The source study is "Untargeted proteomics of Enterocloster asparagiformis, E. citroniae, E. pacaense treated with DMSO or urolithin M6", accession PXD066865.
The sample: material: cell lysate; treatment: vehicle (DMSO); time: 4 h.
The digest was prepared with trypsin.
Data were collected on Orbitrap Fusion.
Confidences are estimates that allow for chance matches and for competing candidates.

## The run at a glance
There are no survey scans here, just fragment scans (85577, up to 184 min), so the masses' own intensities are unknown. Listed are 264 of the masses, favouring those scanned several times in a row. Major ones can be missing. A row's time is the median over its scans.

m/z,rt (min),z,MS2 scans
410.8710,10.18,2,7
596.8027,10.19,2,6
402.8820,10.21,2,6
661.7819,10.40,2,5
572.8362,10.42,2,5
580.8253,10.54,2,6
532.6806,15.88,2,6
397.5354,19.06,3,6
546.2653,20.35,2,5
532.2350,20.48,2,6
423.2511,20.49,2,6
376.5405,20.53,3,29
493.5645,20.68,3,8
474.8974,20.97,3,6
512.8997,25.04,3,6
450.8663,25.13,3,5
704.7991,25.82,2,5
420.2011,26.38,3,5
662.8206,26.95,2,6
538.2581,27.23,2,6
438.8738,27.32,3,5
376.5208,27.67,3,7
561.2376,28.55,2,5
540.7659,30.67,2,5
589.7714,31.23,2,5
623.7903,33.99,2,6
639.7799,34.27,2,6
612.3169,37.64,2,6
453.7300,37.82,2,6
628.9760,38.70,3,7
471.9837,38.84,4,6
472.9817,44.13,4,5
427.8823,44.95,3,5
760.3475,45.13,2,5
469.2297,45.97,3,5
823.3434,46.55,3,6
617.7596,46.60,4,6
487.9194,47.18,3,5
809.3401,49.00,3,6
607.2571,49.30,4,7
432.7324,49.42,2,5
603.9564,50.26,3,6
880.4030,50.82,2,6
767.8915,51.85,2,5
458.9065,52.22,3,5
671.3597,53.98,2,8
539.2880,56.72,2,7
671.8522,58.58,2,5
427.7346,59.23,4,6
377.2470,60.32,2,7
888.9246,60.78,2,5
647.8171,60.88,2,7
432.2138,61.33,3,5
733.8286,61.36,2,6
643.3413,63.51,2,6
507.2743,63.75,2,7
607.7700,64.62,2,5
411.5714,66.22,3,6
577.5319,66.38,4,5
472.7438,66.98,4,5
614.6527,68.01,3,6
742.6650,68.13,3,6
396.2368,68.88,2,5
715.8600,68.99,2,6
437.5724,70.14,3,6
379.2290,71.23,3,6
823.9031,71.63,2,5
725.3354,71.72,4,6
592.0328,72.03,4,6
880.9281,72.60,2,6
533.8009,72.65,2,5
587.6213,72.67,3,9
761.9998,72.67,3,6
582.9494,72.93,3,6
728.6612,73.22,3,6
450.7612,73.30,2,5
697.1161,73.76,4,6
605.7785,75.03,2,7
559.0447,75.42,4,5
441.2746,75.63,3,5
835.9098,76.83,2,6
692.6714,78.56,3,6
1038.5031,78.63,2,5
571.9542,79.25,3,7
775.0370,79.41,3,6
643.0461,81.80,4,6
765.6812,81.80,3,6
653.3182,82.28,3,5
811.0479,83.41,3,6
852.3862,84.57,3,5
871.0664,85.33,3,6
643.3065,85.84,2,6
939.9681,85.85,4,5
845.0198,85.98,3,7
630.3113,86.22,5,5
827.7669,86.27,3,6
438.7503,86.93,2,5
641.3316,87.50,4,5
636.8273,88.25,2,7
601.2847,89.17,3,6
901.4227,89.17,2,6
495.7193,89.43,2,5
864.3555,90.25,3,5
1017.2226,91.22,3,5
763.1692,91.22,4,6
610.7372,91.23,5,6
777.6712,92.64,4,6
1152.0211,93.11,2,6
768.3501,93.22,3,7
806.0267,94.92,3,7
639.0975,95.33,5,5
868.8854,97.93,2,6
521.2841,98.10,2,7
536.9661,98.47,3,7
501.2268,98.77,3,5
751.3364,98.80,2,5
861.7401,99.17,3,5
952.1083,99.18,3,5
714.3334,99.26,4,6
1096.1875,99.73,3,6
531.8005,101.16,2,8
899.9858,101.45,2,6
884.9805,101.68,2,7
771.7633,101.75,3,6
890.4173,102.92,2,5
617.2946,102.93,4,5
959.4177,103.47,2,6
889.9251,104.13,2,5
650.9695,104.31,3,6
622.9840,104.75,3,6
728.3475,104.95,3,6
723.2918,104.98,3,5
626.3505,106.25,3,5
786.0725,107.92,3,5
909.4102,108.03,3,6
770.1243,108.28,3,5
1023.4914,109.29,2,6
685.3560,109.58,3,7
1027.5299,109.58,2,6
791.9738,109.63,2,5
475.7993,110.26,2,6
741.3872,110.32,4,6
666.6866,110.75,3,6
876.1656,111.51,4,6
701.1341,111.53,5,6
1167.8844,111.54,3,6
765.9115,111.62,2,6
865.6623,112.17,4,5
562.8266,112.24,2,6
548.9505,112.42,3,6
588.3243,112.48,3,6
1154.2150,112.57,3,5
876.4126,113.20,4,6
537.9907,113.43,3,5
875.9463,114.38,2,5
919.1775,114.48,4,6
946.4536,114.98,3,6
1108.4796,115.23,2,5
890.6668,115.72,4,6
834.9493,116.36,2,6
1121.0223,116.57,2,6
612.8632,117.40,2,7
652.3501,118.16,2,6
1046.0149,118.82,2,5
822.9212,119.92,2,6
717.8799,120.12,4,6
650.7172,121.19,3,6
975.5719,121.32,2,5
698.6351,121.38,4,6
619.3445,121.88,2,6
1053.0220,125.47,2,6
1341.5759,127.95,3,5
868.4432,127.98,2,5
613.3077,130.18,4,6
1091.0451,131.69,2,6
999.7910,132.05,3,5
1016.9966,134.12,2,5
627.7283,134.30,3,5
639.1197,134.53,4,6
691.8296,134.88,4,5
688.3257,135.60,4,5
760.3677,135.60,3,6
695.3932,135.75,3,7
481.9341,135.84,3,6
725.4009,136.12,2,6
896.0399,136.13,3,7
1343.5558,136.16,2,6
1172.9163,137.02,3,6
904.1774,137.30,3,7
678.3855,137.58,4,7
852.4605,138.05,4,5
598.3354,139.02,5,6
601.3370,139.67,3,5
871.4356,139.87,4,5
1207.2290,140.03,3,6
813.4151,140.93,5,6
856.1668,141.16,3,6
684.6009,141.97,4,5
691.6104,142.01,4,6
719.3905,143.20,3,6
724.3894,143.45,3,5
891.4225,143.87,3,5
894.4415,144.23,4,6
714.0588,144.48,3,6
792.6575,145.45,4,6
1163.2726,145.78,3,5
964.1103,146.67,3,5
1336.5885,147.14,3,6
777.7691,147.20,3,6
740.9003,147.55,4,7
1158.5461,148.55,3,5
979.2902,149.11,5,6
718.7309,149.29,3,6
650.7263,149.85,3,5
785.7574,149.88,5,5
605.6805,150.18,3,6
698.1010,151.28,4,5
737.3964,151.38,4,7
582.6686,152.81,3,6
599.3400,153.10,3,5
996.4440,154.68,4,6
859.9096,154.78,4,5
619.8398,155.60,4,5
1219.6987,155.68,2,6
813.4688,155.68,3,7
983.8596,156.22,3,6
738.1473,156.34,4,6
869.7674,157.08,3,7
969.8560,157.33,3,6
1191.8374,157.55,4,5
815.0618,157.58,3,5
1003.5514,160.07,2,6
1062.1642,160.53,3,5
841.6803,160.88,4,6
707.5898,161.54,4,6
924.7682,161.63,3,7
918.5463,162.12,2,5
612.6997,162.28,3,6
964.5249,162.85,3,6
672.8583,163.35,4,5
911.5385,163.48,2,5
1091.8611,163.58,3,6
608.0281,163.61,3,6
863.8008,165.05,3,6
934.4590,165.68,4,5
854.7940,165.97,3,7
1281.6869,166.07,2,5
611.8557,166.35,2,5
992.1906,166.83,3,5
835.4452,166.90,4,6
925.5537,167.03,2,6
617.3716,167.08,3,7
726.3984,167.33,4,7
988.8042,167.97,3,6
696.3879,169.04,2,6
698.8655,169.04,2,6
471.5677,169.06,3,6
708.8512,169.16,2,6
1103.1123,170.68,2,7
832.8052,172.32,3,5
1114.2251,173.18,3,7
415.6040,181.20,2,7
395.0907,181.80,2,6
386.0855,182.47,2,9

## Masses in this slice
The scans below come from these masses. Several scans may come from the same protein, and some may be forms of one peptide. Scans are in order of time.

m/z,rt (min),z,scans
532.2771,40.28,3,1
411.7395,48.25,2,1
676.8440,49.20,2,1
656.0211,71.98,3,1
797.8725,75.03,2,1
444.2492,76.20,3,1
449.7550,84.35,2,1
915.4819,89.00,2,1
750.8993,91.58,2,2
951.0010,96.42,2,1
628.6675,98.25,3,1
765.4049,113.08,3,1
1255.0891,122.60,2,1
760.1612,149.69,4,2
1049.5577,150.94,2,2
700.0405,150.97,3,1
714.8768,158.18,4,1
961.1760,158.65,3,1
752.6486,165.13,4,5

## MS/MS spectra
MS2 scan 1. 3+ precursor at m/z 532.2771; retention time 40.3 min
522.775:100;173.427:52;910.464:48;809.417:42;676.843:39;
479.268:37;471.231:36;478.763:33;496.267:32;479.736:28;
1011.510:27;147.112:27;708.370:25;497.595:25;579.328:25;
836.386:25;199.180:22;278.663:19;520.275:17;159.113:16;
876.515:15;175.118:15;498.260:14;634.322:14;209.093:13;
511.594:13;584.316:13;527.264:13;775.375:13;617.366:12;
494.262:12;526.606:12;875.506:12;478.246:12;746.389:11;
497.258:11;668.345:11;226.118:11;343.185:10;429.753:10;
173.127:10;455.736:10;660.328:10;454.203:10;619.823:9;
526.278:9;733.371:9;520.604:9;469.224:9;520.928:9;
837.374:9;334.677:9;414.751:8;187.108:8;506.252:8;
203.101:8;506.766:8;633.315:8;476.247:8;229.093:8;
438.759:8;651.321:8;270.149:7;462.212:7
Best match: NKNNITTTEFREK
Certainty: firm, 99%
Annotated peaks: y1 147.112, b2-NH3 226.118, b6-NH3++ 334.677, b6++ 343.185, b4-NH3 454.203, y7++ 455.736, b4 471.231, y12+++ 494.262, y8-H2O++ 497.258, y8++ 506.252, precursor-H2O+++ 526.278, precursor-NH3+++ 526.606, y4 579.328, b5 584.316, y10++ 619.823, b6-NH3 668.345, y11++ 676.843, y5 708.370, y6 809.417, y7 910.464, y8 1011.510

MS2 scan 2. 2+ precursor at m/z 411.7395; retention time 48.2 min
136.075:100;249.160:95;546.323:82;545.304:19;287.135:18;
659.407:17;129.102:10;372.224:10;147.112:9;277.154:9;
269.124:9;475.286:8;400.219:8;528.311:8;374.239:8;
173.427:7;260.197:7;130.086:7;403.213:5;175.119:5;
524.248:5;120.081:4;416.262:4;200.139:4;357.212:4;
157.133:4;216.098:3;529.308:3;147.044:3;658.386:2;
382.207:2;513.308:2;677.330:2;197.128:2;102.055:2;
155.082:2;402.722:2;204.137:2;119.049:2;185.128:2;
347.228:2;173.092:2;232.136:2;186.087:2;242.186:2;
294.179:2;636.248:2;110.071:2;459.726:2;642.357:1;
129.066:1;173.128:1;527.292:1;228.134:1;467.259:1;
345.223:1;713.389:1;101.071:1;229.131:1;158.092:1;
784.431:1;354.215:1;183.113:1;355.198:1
Best match: YIATNIK
Certainty: firm, 99%
Annotated peaks: y1-H2O 129.102, y1-NH3 130.086, imm(Y) 136.075, y1 147.112, internal AT-H2O 155.082, internal IA-CO 157.133, internal AT 173.092, internal IA 185.128, internal NI-CO 200.139, internal TN 216.098, internal NI 228.134, y2-H2O 242.186, a2 249.160, y2 260.197, internal ATN-H2O 269.124, b2 277.154, internal ATN 287.135, y3-NH3 357.212, y3 374.239, internal IATN 400.219, y4 475.286, y5-H2O 528.311, y5 546.323, y6 659.407
Probable second peptide in the scan: YIEAVAR (2+), giving y1 175.119, y3 345.223, y4 416.262, y5 545.304, y6 658.386

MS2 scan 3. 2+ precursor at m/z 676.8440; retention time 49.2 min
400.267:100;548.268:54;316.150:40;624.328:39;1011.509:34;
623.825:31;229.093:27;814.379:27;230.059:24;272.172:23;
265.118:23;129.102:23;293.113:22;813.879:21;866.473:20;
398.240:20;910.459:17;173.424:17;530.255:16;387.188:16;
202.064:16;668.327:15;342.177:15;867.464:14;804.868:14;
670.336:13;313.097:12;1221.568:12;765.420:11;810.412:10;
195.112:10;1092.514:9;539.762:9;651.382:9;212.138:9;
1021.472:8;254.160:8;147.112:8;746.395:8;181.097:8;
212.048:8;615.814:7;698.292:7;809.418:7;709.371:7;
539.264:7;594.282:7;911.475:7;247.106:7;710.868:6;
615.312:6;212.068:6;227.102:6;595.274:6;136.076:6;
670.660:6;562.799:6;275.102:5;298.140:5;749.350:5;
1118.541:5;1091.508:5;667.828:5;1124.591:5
Against scan 1, the neutral mass is about 242.14 Da lighter. Shared peaks include scan 1's y1, y6, y7 and y8. Shifted by that mass: that scan's b4 to 229.093 (b2 here), b5 to 342.177 (b3 here).
Best match: NNITTTEFREK
Certainty: firm, 99%
Annotated peaks: y1-H2O 129.102, y1 147.112, b2-NH3 212.068, b2 229.093, b3 342.177, b9++ 539.264, b9++ M+1 539.762, y9++ 562.799, b10-NH3++ 595.274, precursor-NH3++ 668.327, y6 809.418, y7 910.459, y8 1011.509, y9 1124.591

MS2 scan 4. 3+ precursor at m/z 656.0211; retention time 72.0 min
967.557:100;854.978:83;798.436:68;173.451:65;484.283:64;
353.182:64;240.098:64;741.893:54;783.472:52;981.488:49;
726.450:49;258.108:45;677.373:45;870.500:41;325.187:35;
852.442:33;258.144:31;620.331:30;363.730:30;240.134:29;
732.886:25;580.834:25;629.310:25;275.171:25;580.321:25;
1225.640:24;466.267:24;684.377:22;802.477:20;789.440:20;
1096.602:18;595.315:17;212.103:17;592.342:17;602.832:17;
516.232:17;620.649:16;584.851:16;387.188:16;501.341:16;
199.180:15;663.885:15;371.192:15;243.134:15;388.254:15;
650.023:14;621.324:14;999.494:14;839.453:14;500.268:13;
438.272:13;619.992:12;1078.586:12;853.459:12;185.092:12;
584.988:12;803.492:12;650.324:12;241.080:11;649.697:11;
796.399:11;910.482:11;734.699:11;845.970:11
Best match: EQIIEKEEPSGPQLIQK
Certainty: firm, 99%
Annotated peaks: internal PS 185.092, b2-H2O 240.098, b2-NH3 241.080, internal IE 243.134, b2 258.108, y2-NH3 258.144, y2 275.171, b3-H2O 353.182, y6++ 363.730, b3 371.192, internal EKE 387.188, y3 388.254, b4-H2O 466.267, b4 484.283, internal IEKE 500.268, y4 501.341, internal EKEE 516.232, b5-H2O 595.315, precursor-H2O+++ 650.023, y12++ 677.373, y6 726.450, y13-H2O++ 732.886, y13++ 741.893, y7 783.472, y14++ 798.436, y15-H2O++ 845.970, b7-H2O 852.442, y15++ 854.978, y8 870.500, b16++ 910.482, y9 967.557, b8-H2O 981.488, b8 999.494, y10-H2O 1078.586, y10 1096.602, y11 1225.640

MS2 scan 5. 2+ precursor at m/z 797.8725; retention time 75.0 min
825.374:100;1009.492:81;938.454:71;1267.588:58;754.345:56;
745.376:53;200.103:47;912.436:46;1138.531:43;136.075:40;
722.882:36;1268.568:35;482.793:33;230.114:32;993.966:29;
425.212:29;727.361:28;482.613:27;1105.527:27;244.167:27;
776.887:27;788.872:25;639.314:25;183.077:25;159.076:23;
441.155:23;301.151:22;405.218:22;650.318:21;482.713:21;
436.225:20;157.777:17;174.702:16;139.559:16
Best match: AQQEEALADDVYSR
Certainty: firm, 99%
Annotated peaks: imm(Y) 136.075, b2-NH3 183.077, b2 200.103, y3 425.212, y5 639.314, y6 754.345, precursor-H2O++ 788.872, y7 825.374, y8 938.454, y9 1009.492, y10 1138.531, y11 1267.588

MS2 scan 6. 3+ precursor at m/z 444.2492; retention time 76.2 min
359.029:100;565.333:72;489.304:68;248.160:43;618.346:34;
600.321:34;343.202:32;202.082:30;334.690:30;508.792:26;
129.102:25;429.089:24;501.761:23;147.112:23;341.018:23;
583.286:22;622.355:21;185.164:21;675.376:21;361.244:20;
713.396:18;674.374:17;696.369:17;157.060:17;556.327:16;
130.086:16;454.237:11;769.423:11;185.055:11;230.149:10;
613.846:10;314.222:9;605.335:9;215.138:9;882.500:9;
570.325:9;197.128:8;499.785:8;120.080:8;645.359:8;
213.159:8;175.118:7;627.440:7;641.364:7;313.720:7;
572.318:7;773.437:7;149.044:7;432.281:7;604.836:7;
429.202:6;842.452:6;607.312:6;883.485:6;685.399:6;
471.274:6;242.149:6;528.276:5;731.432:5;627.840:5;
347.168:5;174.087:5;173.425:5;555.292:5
Best match: SNIRELEGALTK
Certainty: firm, 99%
Annotated peaks: y1-H2O 129.102, y1-NH3 130.086, y1 147.112, a2 174.087, b2-NH3 185.055, internal LT-H2O 197.128, b2 202.082, internal LT 215.138, y2-H2O 230.149, internal GAL 242.149, y2 248.160, y3 361.244, internal ELEG 429.202, y4 432.281, b4-NH3 454.237, b4 471.274, y5 489.304, y9-H2O++ 499.785, y9++ 508.792, internal RELE 528.276, y10-H2O++ 556.327, y10++ 565.333, b5-NH3 583.286, y11-NH3++ 613.846, y6 618.346, y11++ 622.355, a6 685.399, b6-NH3 696.369, b6 713.396, y7 731.432

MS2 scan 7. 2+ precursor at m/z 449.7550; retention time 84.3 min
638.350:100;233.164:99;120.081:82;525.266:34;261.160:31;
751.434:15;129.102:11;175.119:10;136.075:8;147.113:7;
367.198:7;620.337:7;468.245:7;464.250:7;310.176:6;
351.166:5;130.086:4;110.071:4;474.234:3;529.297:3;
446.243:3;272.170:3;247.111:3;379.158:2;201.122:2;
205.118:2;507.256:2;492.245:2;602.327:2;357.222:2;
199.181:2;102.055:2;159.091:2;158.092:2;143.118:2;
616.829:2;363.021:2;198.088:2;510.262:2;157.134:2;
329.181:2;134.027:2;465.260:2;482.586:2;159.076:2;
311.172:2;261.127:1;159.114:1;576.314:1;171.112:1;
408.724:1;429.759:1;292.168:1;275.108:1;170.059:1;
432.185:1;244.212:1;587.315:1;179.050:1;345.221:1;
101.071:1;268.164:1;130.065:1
Best match: FLLGTGYK
Certainty: firm, 99%
Annotated peaks: imm(F) 120.081, y1-H2O 129.102, y1-NH3 130.086, imm(Y) 136.075, internal LG-CO 143.118, y1 147.113, internal GT 159.076, internal LG 171.112, a2 233.164, b2 261.160, y2-H2O 292.168, y2 310.176, internal LGTG 329.181, y3 367.198, internal GTGY 379.158, y4 468.245, y5-H2O 507.256, y5 525.266, y6-H2O 620.337, y6 638.350, y7 751.434

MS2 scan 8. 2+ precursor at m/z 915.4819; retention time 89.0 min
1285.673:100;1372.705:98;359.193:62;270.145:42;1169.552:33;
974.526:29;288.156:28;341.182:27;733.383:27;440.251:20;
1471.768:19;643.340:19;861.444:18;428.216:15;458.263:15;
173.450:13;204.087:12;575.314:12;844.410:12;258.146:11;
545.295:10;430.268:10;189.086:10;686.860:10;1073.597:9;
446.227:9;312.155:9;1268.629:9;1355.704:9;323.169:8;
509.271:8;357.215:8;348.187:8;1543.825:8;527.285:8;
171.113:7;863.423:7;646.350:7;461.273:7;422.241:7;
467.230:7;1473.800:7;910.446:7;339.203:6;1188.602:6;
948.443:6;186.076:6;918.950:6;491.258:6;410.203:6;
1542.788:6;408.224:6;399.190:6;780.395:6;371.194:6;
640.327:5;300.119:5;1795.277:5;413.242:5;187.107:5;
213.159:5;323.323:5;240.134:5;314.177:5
Best match: TSVAVSPDVIQSANLNSK
Certainty: firm, 99%
Annotated peaks: internal VA 171.113, internal SV 187.107, b2 189.086, internal VI 213.159, internal SVA-H2O 240.134, internal SVA 258.146, b3-H2O 270.145, b3 288.156, internal SPD 300.119, internal PDV 312.155, b4-H2O 341.182, y3 348.187, internal SVAV 357.215, b4 359.193, internal VSPD 399.190, a5 430.268, b5-H2O 440.251, b5 458.263, y4 461.273, b6-H2O 527.285, b6 545.295, y5 575.314, internal PDVIQS 640.327, y12++ 643.340, y6 646.350, y13++ 686.860, y7 733.383, y8-NH3 844.410, y8 861.444, y9 974.526, y10 1073.597, y12-NH3 1268.629, y12 1285.673, y13 1372.705, y14 1471.768, y15 1542.788

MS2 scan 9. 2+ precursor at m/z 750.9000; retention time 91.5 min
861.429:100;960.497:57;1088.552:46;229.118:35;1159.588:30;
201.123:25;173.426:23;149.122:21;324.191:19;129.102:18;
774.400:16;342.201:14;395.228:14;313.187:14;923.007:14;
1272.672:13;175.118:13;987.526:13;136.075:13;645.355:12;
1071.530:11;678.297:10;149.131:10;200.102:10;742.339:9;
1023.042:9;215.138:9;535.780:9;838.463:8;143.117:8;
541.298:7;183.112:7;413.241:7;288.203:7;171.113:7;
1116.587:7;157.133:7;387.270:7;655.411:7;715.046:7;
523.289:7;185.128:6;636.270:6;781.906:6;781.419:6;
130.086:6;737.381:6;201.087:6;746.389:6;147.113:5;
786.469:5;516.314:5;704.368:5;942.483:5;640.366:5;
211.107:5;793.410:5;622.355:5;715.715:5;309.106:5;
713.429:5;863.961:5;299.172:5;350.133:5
Best match: EVLAQVSEEEVIR
Certainty: firm, 99%
Annotated peaks: internal LA-CO 157.133, y1 175.118, internal LA 185.128, internal AQ 200.102, a2 201.123, b2-H2O 211.107, b2 229.118, y2 288.203, internal AQV 299.172, internal LAQ 313.187, b3-H2O 324.191, b3 342.201, y3 387.270, b4-H2O 395.228, b4 413.241, y4 516.314, b5-H2O 523.289, y9-H2O++ 535.780, b5 541.298, b6-H2O 622.355, b6 640.366, y5 645.355, y6 774.400, y7 861.429, y8-H2O 942.483, y8 960.497, y9-NH3 1071.530, y9 1088.552, y10 1159.588, y11 1272.672

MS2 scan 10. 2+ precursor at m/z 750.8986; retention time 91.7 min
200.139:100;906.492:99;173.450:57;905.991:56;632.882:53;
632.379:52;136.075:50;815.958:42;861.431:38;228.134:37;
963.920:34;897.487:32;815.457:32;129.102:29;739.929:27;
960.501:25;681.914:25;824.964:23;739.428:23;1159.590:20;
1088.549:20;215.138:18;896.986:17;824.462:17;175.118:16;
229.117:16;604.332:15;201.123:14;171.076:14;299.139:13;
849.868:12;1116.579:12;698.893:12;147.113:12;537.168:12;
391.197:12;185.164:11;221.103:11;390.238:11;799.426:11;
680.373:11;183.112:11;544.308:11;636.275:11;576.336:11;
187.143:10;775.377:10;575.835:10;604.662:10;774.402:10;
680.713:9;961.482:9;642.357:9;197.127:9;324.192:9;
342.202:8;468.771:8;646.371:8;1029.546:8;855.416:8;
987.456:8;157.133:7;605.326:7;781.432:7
Same precursor as scan 9 and at about the same time. Shared peaks include that scan's b2, b3, y1, y6, y7, y8, y9 and y10.
Best match: EVLAQVSEEEVIR
Certainty: good, 90%
Annotated peaks: y1 175.118, a2 201.123, b2 229.117, b3-H2O 324.192, b3 342.202, y6 774.402, y7 861.431, y8 960.501, y9 1088.549, y10 1159.590

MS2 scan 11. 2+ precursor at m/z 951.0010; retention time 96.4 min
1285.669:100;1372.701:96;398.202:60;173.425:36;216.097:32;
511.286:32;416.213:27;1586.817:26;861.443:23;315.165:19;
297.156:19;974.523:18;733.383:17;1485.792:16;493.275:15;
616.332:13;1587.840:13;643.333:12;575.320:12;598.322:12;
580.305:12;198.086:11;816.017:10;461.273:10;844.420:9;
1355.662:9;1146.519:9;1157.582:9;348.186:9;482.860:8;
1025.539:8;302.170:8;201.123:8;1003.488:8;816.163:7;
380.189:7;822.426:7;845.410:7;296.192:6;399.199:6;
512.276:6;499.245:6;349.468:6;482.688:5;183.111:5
Best match: NTVTISPDVIQSANLNSK
Certainty: firm, 99%
Annotated peaks: internal TV-H2O 183.111, b2-H2O 198.086, internal TV 201.123, b2 216.097, b3-H2O 297.156, internal TVT 302.170, b3 315.165, y3 348.186, b4-H2O 398.202, b4 416.213, y4 461.273, b5-H2O 511.286, b5-NH3 512.276, y5 575.320, b6-H2O 598.322, b6 616.332, y12++ 643.333, y7 733.383, y8-NH3 844.420, y8 861.443, y9 974.523, y12 1285.669, y13-NH3 1355.662, y13 1372.701, y14 1485.792, y15 1586.817

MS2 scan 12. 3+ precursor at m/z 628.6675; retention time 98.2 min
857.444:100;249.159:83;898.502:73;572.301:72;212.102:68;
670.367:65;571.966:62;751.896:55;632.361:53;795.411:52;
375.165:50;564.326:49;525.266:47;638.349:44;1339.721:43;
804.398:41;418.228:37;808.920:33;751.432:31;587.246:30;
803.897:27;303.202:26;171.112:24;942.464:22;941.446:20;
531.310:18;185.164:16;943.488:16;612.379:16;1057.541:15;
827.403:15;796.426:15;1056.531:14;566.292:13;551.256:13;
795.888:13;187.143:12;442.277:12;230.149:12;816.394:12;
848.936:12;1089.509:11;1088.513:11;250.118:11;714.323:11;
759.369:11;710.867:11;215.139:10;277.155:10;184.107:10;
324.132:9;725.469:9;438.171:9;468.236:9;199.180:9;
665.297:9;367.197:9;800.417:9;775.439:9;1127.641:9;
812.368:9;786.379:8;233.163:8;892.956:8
Against scan 7, this peptide measures about 985.49 Da heavier. Shared peaks include that scan's y3, y5, y6 and y7.
Best match: VAPNYPDTKFLLGTGYK
Certainty: firm, 99%
Annotated peaks: b2 171.112, y3 367.197, internal PNY 375.165, y5 525.266, y10++ 564.326, y15+++ 571.966, y15+++ M+1 572.301, internal PNYPD 587.246, y6 638.349, y12++ 670.367, y7 751.432, y13++ 751.896, y14++ 808.920, y15-NH3++ 848.936, y15++ 857.444, y16++ 892.956, y8 898.502, y10 1127.641, y12 1339.721
Probable second peptide in the scan: YIADHNINFYTIDGVK (3+), giving b2 277.155, y3 303.202, y4 418.228, y5 531.310, y6 632.361, b6 714.323, b7 827.403, b8 941.446, y9 1056.531, b9 1088.513

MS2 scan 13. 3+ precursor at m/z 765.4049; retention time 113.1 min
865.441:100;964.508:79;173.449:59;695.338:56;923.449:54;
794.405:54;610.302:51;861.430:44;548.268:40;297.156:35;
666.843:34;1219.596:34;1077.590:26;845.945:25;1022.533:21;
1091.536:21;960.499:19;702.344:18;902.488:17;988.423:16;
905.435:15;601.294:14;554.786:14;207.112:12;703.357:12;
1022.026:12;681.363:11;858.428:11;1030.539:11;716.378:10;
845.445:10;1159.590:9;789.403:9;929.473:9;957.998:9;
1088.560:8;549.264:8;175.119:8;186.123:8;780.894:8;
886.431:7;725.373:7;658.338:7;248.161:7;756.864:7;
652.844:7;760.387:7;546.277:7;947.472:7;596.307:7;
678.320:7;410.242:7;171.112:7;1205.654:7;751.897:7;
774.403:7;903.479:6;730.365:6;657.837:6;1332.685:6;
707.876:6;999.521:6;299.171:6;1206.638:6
Against scan 9, the neutral mass is about 793.41 Da heavier. Shared peaks include that scan's y1, y6, y7, y8, y9 and y10. Shifted by that mass: that scan's b2 to 1022.533 (b9 here), b4 to 1206.638 (b11 here).
Best match: VAQYFGKEVLAQVSEEEVIR
Certainty: firm, 99%
Annotated peaks: b2 171.112, y1 175.119, b3 299.171, b14-H2O++ 751.897, y6 774.403, b7 794.405, y7 861.430, b8-H2O 905.435, b8 923.449, y8 960.499, b9 1022.533, y9 1088.560, y10 1159.590, b11 1206.638

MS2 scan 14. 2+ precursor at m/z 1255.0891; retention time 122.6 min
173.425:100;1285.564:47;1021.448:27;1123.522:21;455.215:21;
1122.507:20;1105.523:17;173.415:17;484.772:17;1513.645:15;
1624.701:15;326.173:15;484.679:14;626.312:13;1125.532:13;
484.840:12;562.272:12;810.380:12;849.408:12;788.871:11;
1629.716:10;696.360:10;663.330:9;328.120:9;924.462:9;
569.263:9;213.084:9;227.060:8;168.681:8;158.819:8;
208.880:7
Best match: SVNPDIEIQEVYTGDWTDTAGAK
Certainty: good, 90%
Annotated peaks: internal PDIE 455.215, b6 626.312, y7 663.330, y8 849.408, y10 1021.448, y11 1122.507, b10 1125.532, y12 1285.564, y15-NH3 1624.701

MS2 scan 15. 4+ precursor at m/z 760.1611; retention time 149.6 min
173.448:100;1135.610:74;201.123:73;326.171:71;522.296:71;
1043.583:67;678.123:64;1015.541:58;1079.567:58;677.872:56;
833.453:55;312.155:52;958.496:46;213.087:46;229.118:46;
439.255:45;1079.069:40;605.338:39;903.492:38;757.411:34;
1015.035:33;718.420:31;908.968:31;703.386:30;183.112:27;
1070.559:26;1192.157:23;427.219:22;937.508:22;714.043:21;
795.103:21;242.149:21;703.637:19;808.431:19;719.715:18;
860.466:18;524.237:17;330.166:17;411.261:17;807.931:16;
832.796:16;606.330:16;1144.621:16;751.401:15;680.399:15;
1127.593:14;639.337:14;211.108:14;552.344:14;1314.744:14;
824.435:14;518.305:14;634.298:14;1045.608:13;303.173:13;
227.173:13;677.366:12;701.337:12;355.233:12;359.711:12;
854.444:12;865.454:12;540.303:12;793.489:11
Best match: EVTPDLIIQIVSDHYGLTPLDISSQKR
Certainty: firm, 99%
Annotated peaks: a2 201.123, b2-H2O 211.108, internal PD 213.087, internal LI 227.173, b2 229.118, internal IQ 242.149, y5++ 303.173, b3-H2O 312.155, internal PDL 326.171, b3 330.166, internal IIQ 355.233, y6++ 359.711, b4 427.219, internal PDLI 439.255, y4 518.305, y9++ 522.296, b5-H2O 524.237, y5 605.338, y17+++ 639.337, y24++++ 677.872, y24++++ M+1 678.123, internal PDLIIQ 680.399, y6 718.420, y19+++ 719.715, y20+++ 757.411, y21+++ 795.103, y14++ 807.931, y14++ M+1 808.431, y22+++ 832.796, y7 833.453, y15++ 865.454, y24+++ 903.492, y16++ 908.968, y17++ 958.496, y18++ 1015.035, y18++ M+1 1015.541, y9 1043.583, y19-NH3++ 1070.559, y19++ 1079.069, y19++ M+1 1079.567, y10-NH3 1127.593, y20++ 1135.610, y10 1144.621, y21++ 1192.157, y12 1314.744

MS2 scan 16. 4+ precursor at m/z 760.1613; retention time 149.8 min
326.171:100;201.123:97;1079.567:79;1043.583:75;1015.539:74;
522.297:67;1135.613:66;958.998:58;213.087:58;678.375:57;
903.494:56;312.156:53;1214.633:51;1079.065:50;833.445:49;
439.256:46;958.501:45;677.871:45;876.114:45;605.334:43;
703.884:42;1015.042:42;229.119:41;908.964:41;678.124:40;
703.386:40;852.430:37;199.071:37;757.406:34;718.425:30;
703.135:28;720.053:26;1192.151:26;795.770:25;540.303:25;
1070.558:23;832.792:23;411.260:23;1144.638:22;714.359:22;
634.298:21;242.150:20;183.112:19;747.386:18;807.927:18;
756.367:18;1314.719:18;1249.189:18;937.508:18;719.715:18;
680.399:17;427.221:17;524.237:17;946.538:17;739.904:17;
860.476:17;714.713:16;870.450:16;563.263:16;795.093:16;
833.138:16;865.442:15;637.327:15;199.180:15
The same precursor as scan 15 and at about the same time. Recurring here: that scan's y19+++, y20++, y20+++, y21++, y21+++, y22+++, y24+++ and y24++++.
Best match: EVTPDLIIQIVSDHYGLTPLDISSQKR
Certainty: firm, 99%
Annotated peaks: a2 201.123, internal PD 213.087, b2 229.119, internal IQ 242.150, b3-H2O 312.156, internal PDL 326.171, b4 427.221, internal PDLI 439.256, y9++ 522.297, b5-H2O 524.237, y5 605.334, b6-H2O 637.327, y24++++ 677.871, y24++++ M+1 678.124, y24++++ M+2 678.375, internal PDLIIQ 680.399, y25++++ 703.135, y25++++ M+1 703.386, y6 718.425, y19+++ 719.715, y19+++ M+1 720.053, y20+++ 757.406, y21+++ 795.093, y14++ 807.927, y22+++ 832.792, y7 833.445, y15++ 865.442, y24+++ 903.494, y16++ 908.964, y8 946.538, y17++ 958.501, y17++ M+1 958.998, y18++ 1015.042, y18++ M+1 1015.539, y9 1043.583, y19-NH3++ 1070.558, y19++ 1079.065, y19++ M+1 1079.567, y20++ 1135.613, y10 1144.638, y21++ 1192.151, y12 1314.719

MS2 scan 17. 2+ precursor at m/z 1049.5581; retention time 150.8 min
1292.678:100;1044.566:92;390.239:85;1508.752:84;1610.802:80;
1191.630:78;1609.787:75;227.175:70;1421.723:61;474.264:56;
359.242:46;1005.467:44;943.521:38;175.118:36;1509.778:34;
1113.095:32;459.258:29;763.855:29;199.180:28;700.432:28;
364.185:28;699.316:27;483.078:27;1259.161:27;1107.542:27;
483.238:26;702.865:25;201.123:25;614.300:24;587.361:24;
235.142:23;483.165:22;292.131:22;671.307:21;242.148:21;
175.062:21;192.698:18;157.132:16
Best match: ILYVTSETFTNELIDAIR
Certainty: firm, 99%
Annotated peaks: y1 175.118, a2 199.180, internal VT 201.123, b2 227.175, y3 359.242, internal YVT 364.185, b3 390.239, y4 474.264, y6 700.432, y8 943.521, y9 1044.566, y10 1191.630, y11 1292.678, y12 1421.723, y13 1508.752, y14 1609.787, y14 M+1 1610.802

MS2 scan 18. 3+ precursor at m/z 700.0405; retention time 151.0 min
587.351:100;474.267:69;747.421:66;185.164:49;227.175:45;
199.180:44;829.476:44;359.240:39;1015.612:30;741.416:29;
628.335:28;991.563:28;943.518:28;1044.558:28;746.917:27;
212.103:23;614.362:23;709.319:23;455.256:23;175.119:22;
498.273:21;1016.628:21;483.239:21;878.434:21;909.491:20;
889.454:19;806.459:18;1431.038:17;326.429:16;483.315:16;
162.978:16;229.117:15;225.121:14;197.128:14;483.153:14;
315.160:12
The same neutral mass as scan 17, in a different charge state and at about the same time. Recurring here: scan 17's b2, y1, y3, y4, y8 and y9.
Best match: ILYVTSETFTNELIDAIR
Certainty: good, 90%
Annotated peaks: y1 175.119, a2 199.180, b2 227.175, internal ID 229.117, y3 359.240, y4 474.267, y5 587.351, y7 829.476, y8 943.518, y9 1044.558

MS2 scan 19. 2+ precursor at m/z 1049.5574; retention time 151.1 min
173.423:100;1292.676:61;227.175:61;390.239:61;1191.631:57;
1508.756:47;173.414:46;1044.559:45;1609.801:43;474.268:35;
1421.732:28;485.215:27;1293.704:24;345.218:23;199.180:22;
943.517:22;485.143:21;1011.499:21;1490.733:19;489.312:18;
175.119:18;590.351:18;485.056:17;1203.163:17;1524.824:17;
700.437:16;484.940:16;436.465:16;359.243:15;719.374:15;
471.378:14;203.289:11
The same neutral mass as scan 18, in a different charge state and at about the same time. The peaks in common include scan 18's b2, y1, y3, y4, y8 and y9.
Best match: ILYVTSETFTNELIDAIR
Certainty: firm, 99%
Annotated peaks: y1 175.119, a2 199.180, b2 227.175, y3 359.243, b3 390.239, y4 474.268, b4 489.312, b5 590.351, y6 700.437, y8 943.517, y9 1044.559, y10 1191.631, y11 1292.676, y12 1421.732, y13-H2O 1490.733, y13 1508.756, y14 1609.801

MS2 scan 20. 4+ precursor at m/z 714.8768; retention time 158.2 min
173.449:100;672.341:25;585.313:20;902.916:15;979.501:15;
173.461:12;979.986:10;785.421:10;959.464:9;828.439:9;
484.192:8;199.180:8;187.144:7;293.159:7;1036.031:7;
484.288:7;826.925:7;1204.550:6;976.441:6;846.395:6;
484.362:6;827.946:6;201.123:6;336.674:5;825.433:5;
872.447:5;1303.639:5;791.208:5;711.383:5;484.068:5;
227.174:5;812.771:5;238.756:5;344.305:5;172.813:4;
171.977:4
Best match: LNKC[+58.0055]DITLELAEEALKDIISPNAQR at M+1
Certainty: good, 90%
Annotated peaks: y5++ 293.159, y6++ 336.674, y5 585.313, y6 672.341, y7 785.421, y15++ 827.946, b7 846.395, b17++ 979.501, b18++ 1036.031

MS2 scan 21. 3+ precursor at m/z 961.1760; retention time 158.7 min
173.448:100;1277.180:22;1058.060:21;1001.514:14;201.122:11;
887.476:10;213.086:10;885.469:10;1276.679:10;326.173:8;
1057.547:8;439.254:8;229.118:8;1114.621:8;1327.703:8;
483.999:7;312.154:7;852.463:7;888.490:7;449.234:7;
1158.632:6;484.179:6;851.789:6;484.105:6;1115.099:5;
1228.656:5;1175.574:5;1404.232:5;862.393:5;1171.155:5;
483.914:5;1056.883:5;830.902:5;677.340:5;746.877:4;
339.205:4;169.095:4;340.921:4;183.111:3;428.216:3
Against scan 15, the neutral mass is about 156.11 Da lighter. The peaks in common include scan 15's b2. Moved by the same mass, divided by the ion's charge: scan 15's y5 to 449.234 (y4 here), y7 to 677.340 (y6 here), y9 to 887.476 (y8 here), y12 to 1158.632 (y11 here), y16++ to 830.902 (y15++ here).
Best match: EVTPDLIIQIVSDHYGLTPLDISSQK
Certainty: good, 90%
Annotated peaks: a2 201.122, b2 229.118, b3-H2O 312.154, y4 449.234, y6 677.340, y15++ 830.902, y8 887.476, y19++ 1057.547, y11 1158.632, y23++ 1276.679, y23++ M+1 1277.180

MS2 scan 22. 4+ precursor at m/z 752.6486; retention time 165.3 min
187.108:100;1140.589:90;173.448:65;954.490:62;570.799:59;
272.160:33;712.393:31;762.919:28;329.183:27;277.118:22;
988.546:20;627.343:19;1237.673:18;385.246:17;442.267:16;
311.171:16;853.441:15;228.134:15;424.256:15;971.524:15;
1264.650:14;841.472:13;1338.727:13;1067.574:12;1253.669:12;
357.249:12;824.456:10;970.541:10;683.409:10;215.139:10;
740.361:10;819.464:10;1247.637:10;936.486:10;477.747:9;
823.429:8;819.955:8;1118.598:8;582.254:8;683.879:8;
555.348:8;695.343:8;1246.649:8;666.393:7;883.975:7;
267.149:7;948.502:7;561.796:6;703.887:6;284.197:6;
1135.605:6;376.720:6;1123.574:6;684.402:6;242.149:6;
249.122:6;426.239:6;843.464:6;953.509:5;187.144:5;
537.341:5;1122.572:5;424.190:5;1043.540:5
Best match: unknown

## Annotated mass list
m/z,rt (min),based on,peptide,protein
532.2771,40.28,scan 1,NKNNITTTEFREK,dnaA
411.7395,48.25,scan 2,YIATNIK,dnaA
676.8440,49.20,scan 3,NNITTTEFREK,dnaA
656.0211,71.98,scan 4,EQIIEKEEPSGPQLIQK,dnaA
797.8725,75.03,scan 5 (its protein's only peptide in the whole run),AQQEEALADDVYSR,Penicillin-binding protein transpeptidase domain-containing protein (C0D128) (rests on one peptide)
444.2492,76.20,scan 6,SNIRELEGALTK,dnaA
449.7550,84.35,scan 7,FLLGTGYK,Basic membrane protein (C0D8Q5)
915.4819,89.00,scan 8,TSVAVSPDVIQSANLNSK,dnaA
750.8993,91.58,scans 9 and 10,EVLAQVSEEEVIR,Galactokinase (A0A3E2VLC4)
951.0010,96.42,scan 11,NTVTISPDVIQSANLNSK,a variant or close relative of dnaA
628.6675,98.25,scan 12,VAPNYPDTKFLLGTGYK,Basic membrane protein (C0D8Q5)
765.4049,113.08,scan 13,VAQYFGKEVLAQVSEEEVIR,Galactokinase (A0A3E2VLC4)
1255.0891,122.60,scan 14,SVNPDIEIQEVYTGDWTDTAGAK,Basic membrane protein (C0D8Q5)
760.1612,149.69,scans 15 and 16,EVTPDLIIQIVSDHYGLTPLDISSQKR,dnaA
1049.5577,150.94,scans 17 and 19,ILYVTSETFTNELIDAIR,dnaA
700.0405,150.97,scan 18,ILYVTSETFTNELIDAIR,dnaA
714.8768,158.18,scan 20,LNKC[+58.0055]DITLELAEEALKDIISPNAQR at M+1,dnaA
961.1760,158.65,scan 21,EVTPDLIIQIVSDHYGLTPLDISSQK,dnaA
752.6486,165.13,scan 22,not assigned,-

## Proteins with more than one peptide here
- Scans 1, 2, 3, 4, 6, 8, 11, 15, 16, 17, 18, 19, 20 and 21: 11 peptides of Chromosomal replication initiator protein DnaA (dnaA, A0A3E2V1T2, Enterocloster citroniae) or of its close relatives.
- Scans 7, 12 and 14: 3 peptides of Basic membrane protein (CLOSTASPAR_05654, C0D8Q5, [Clostridium] asparagiforme). These scans cover residues 144-160 and 216-238 of its 376 residues.
- Scans 9, 10 and 13: 2 peptides of Galactokinase (ABID13_001014, A0A3E2VLC4, Enterocloster citroniae). These scans cover residues 268-287 of its 431 residues.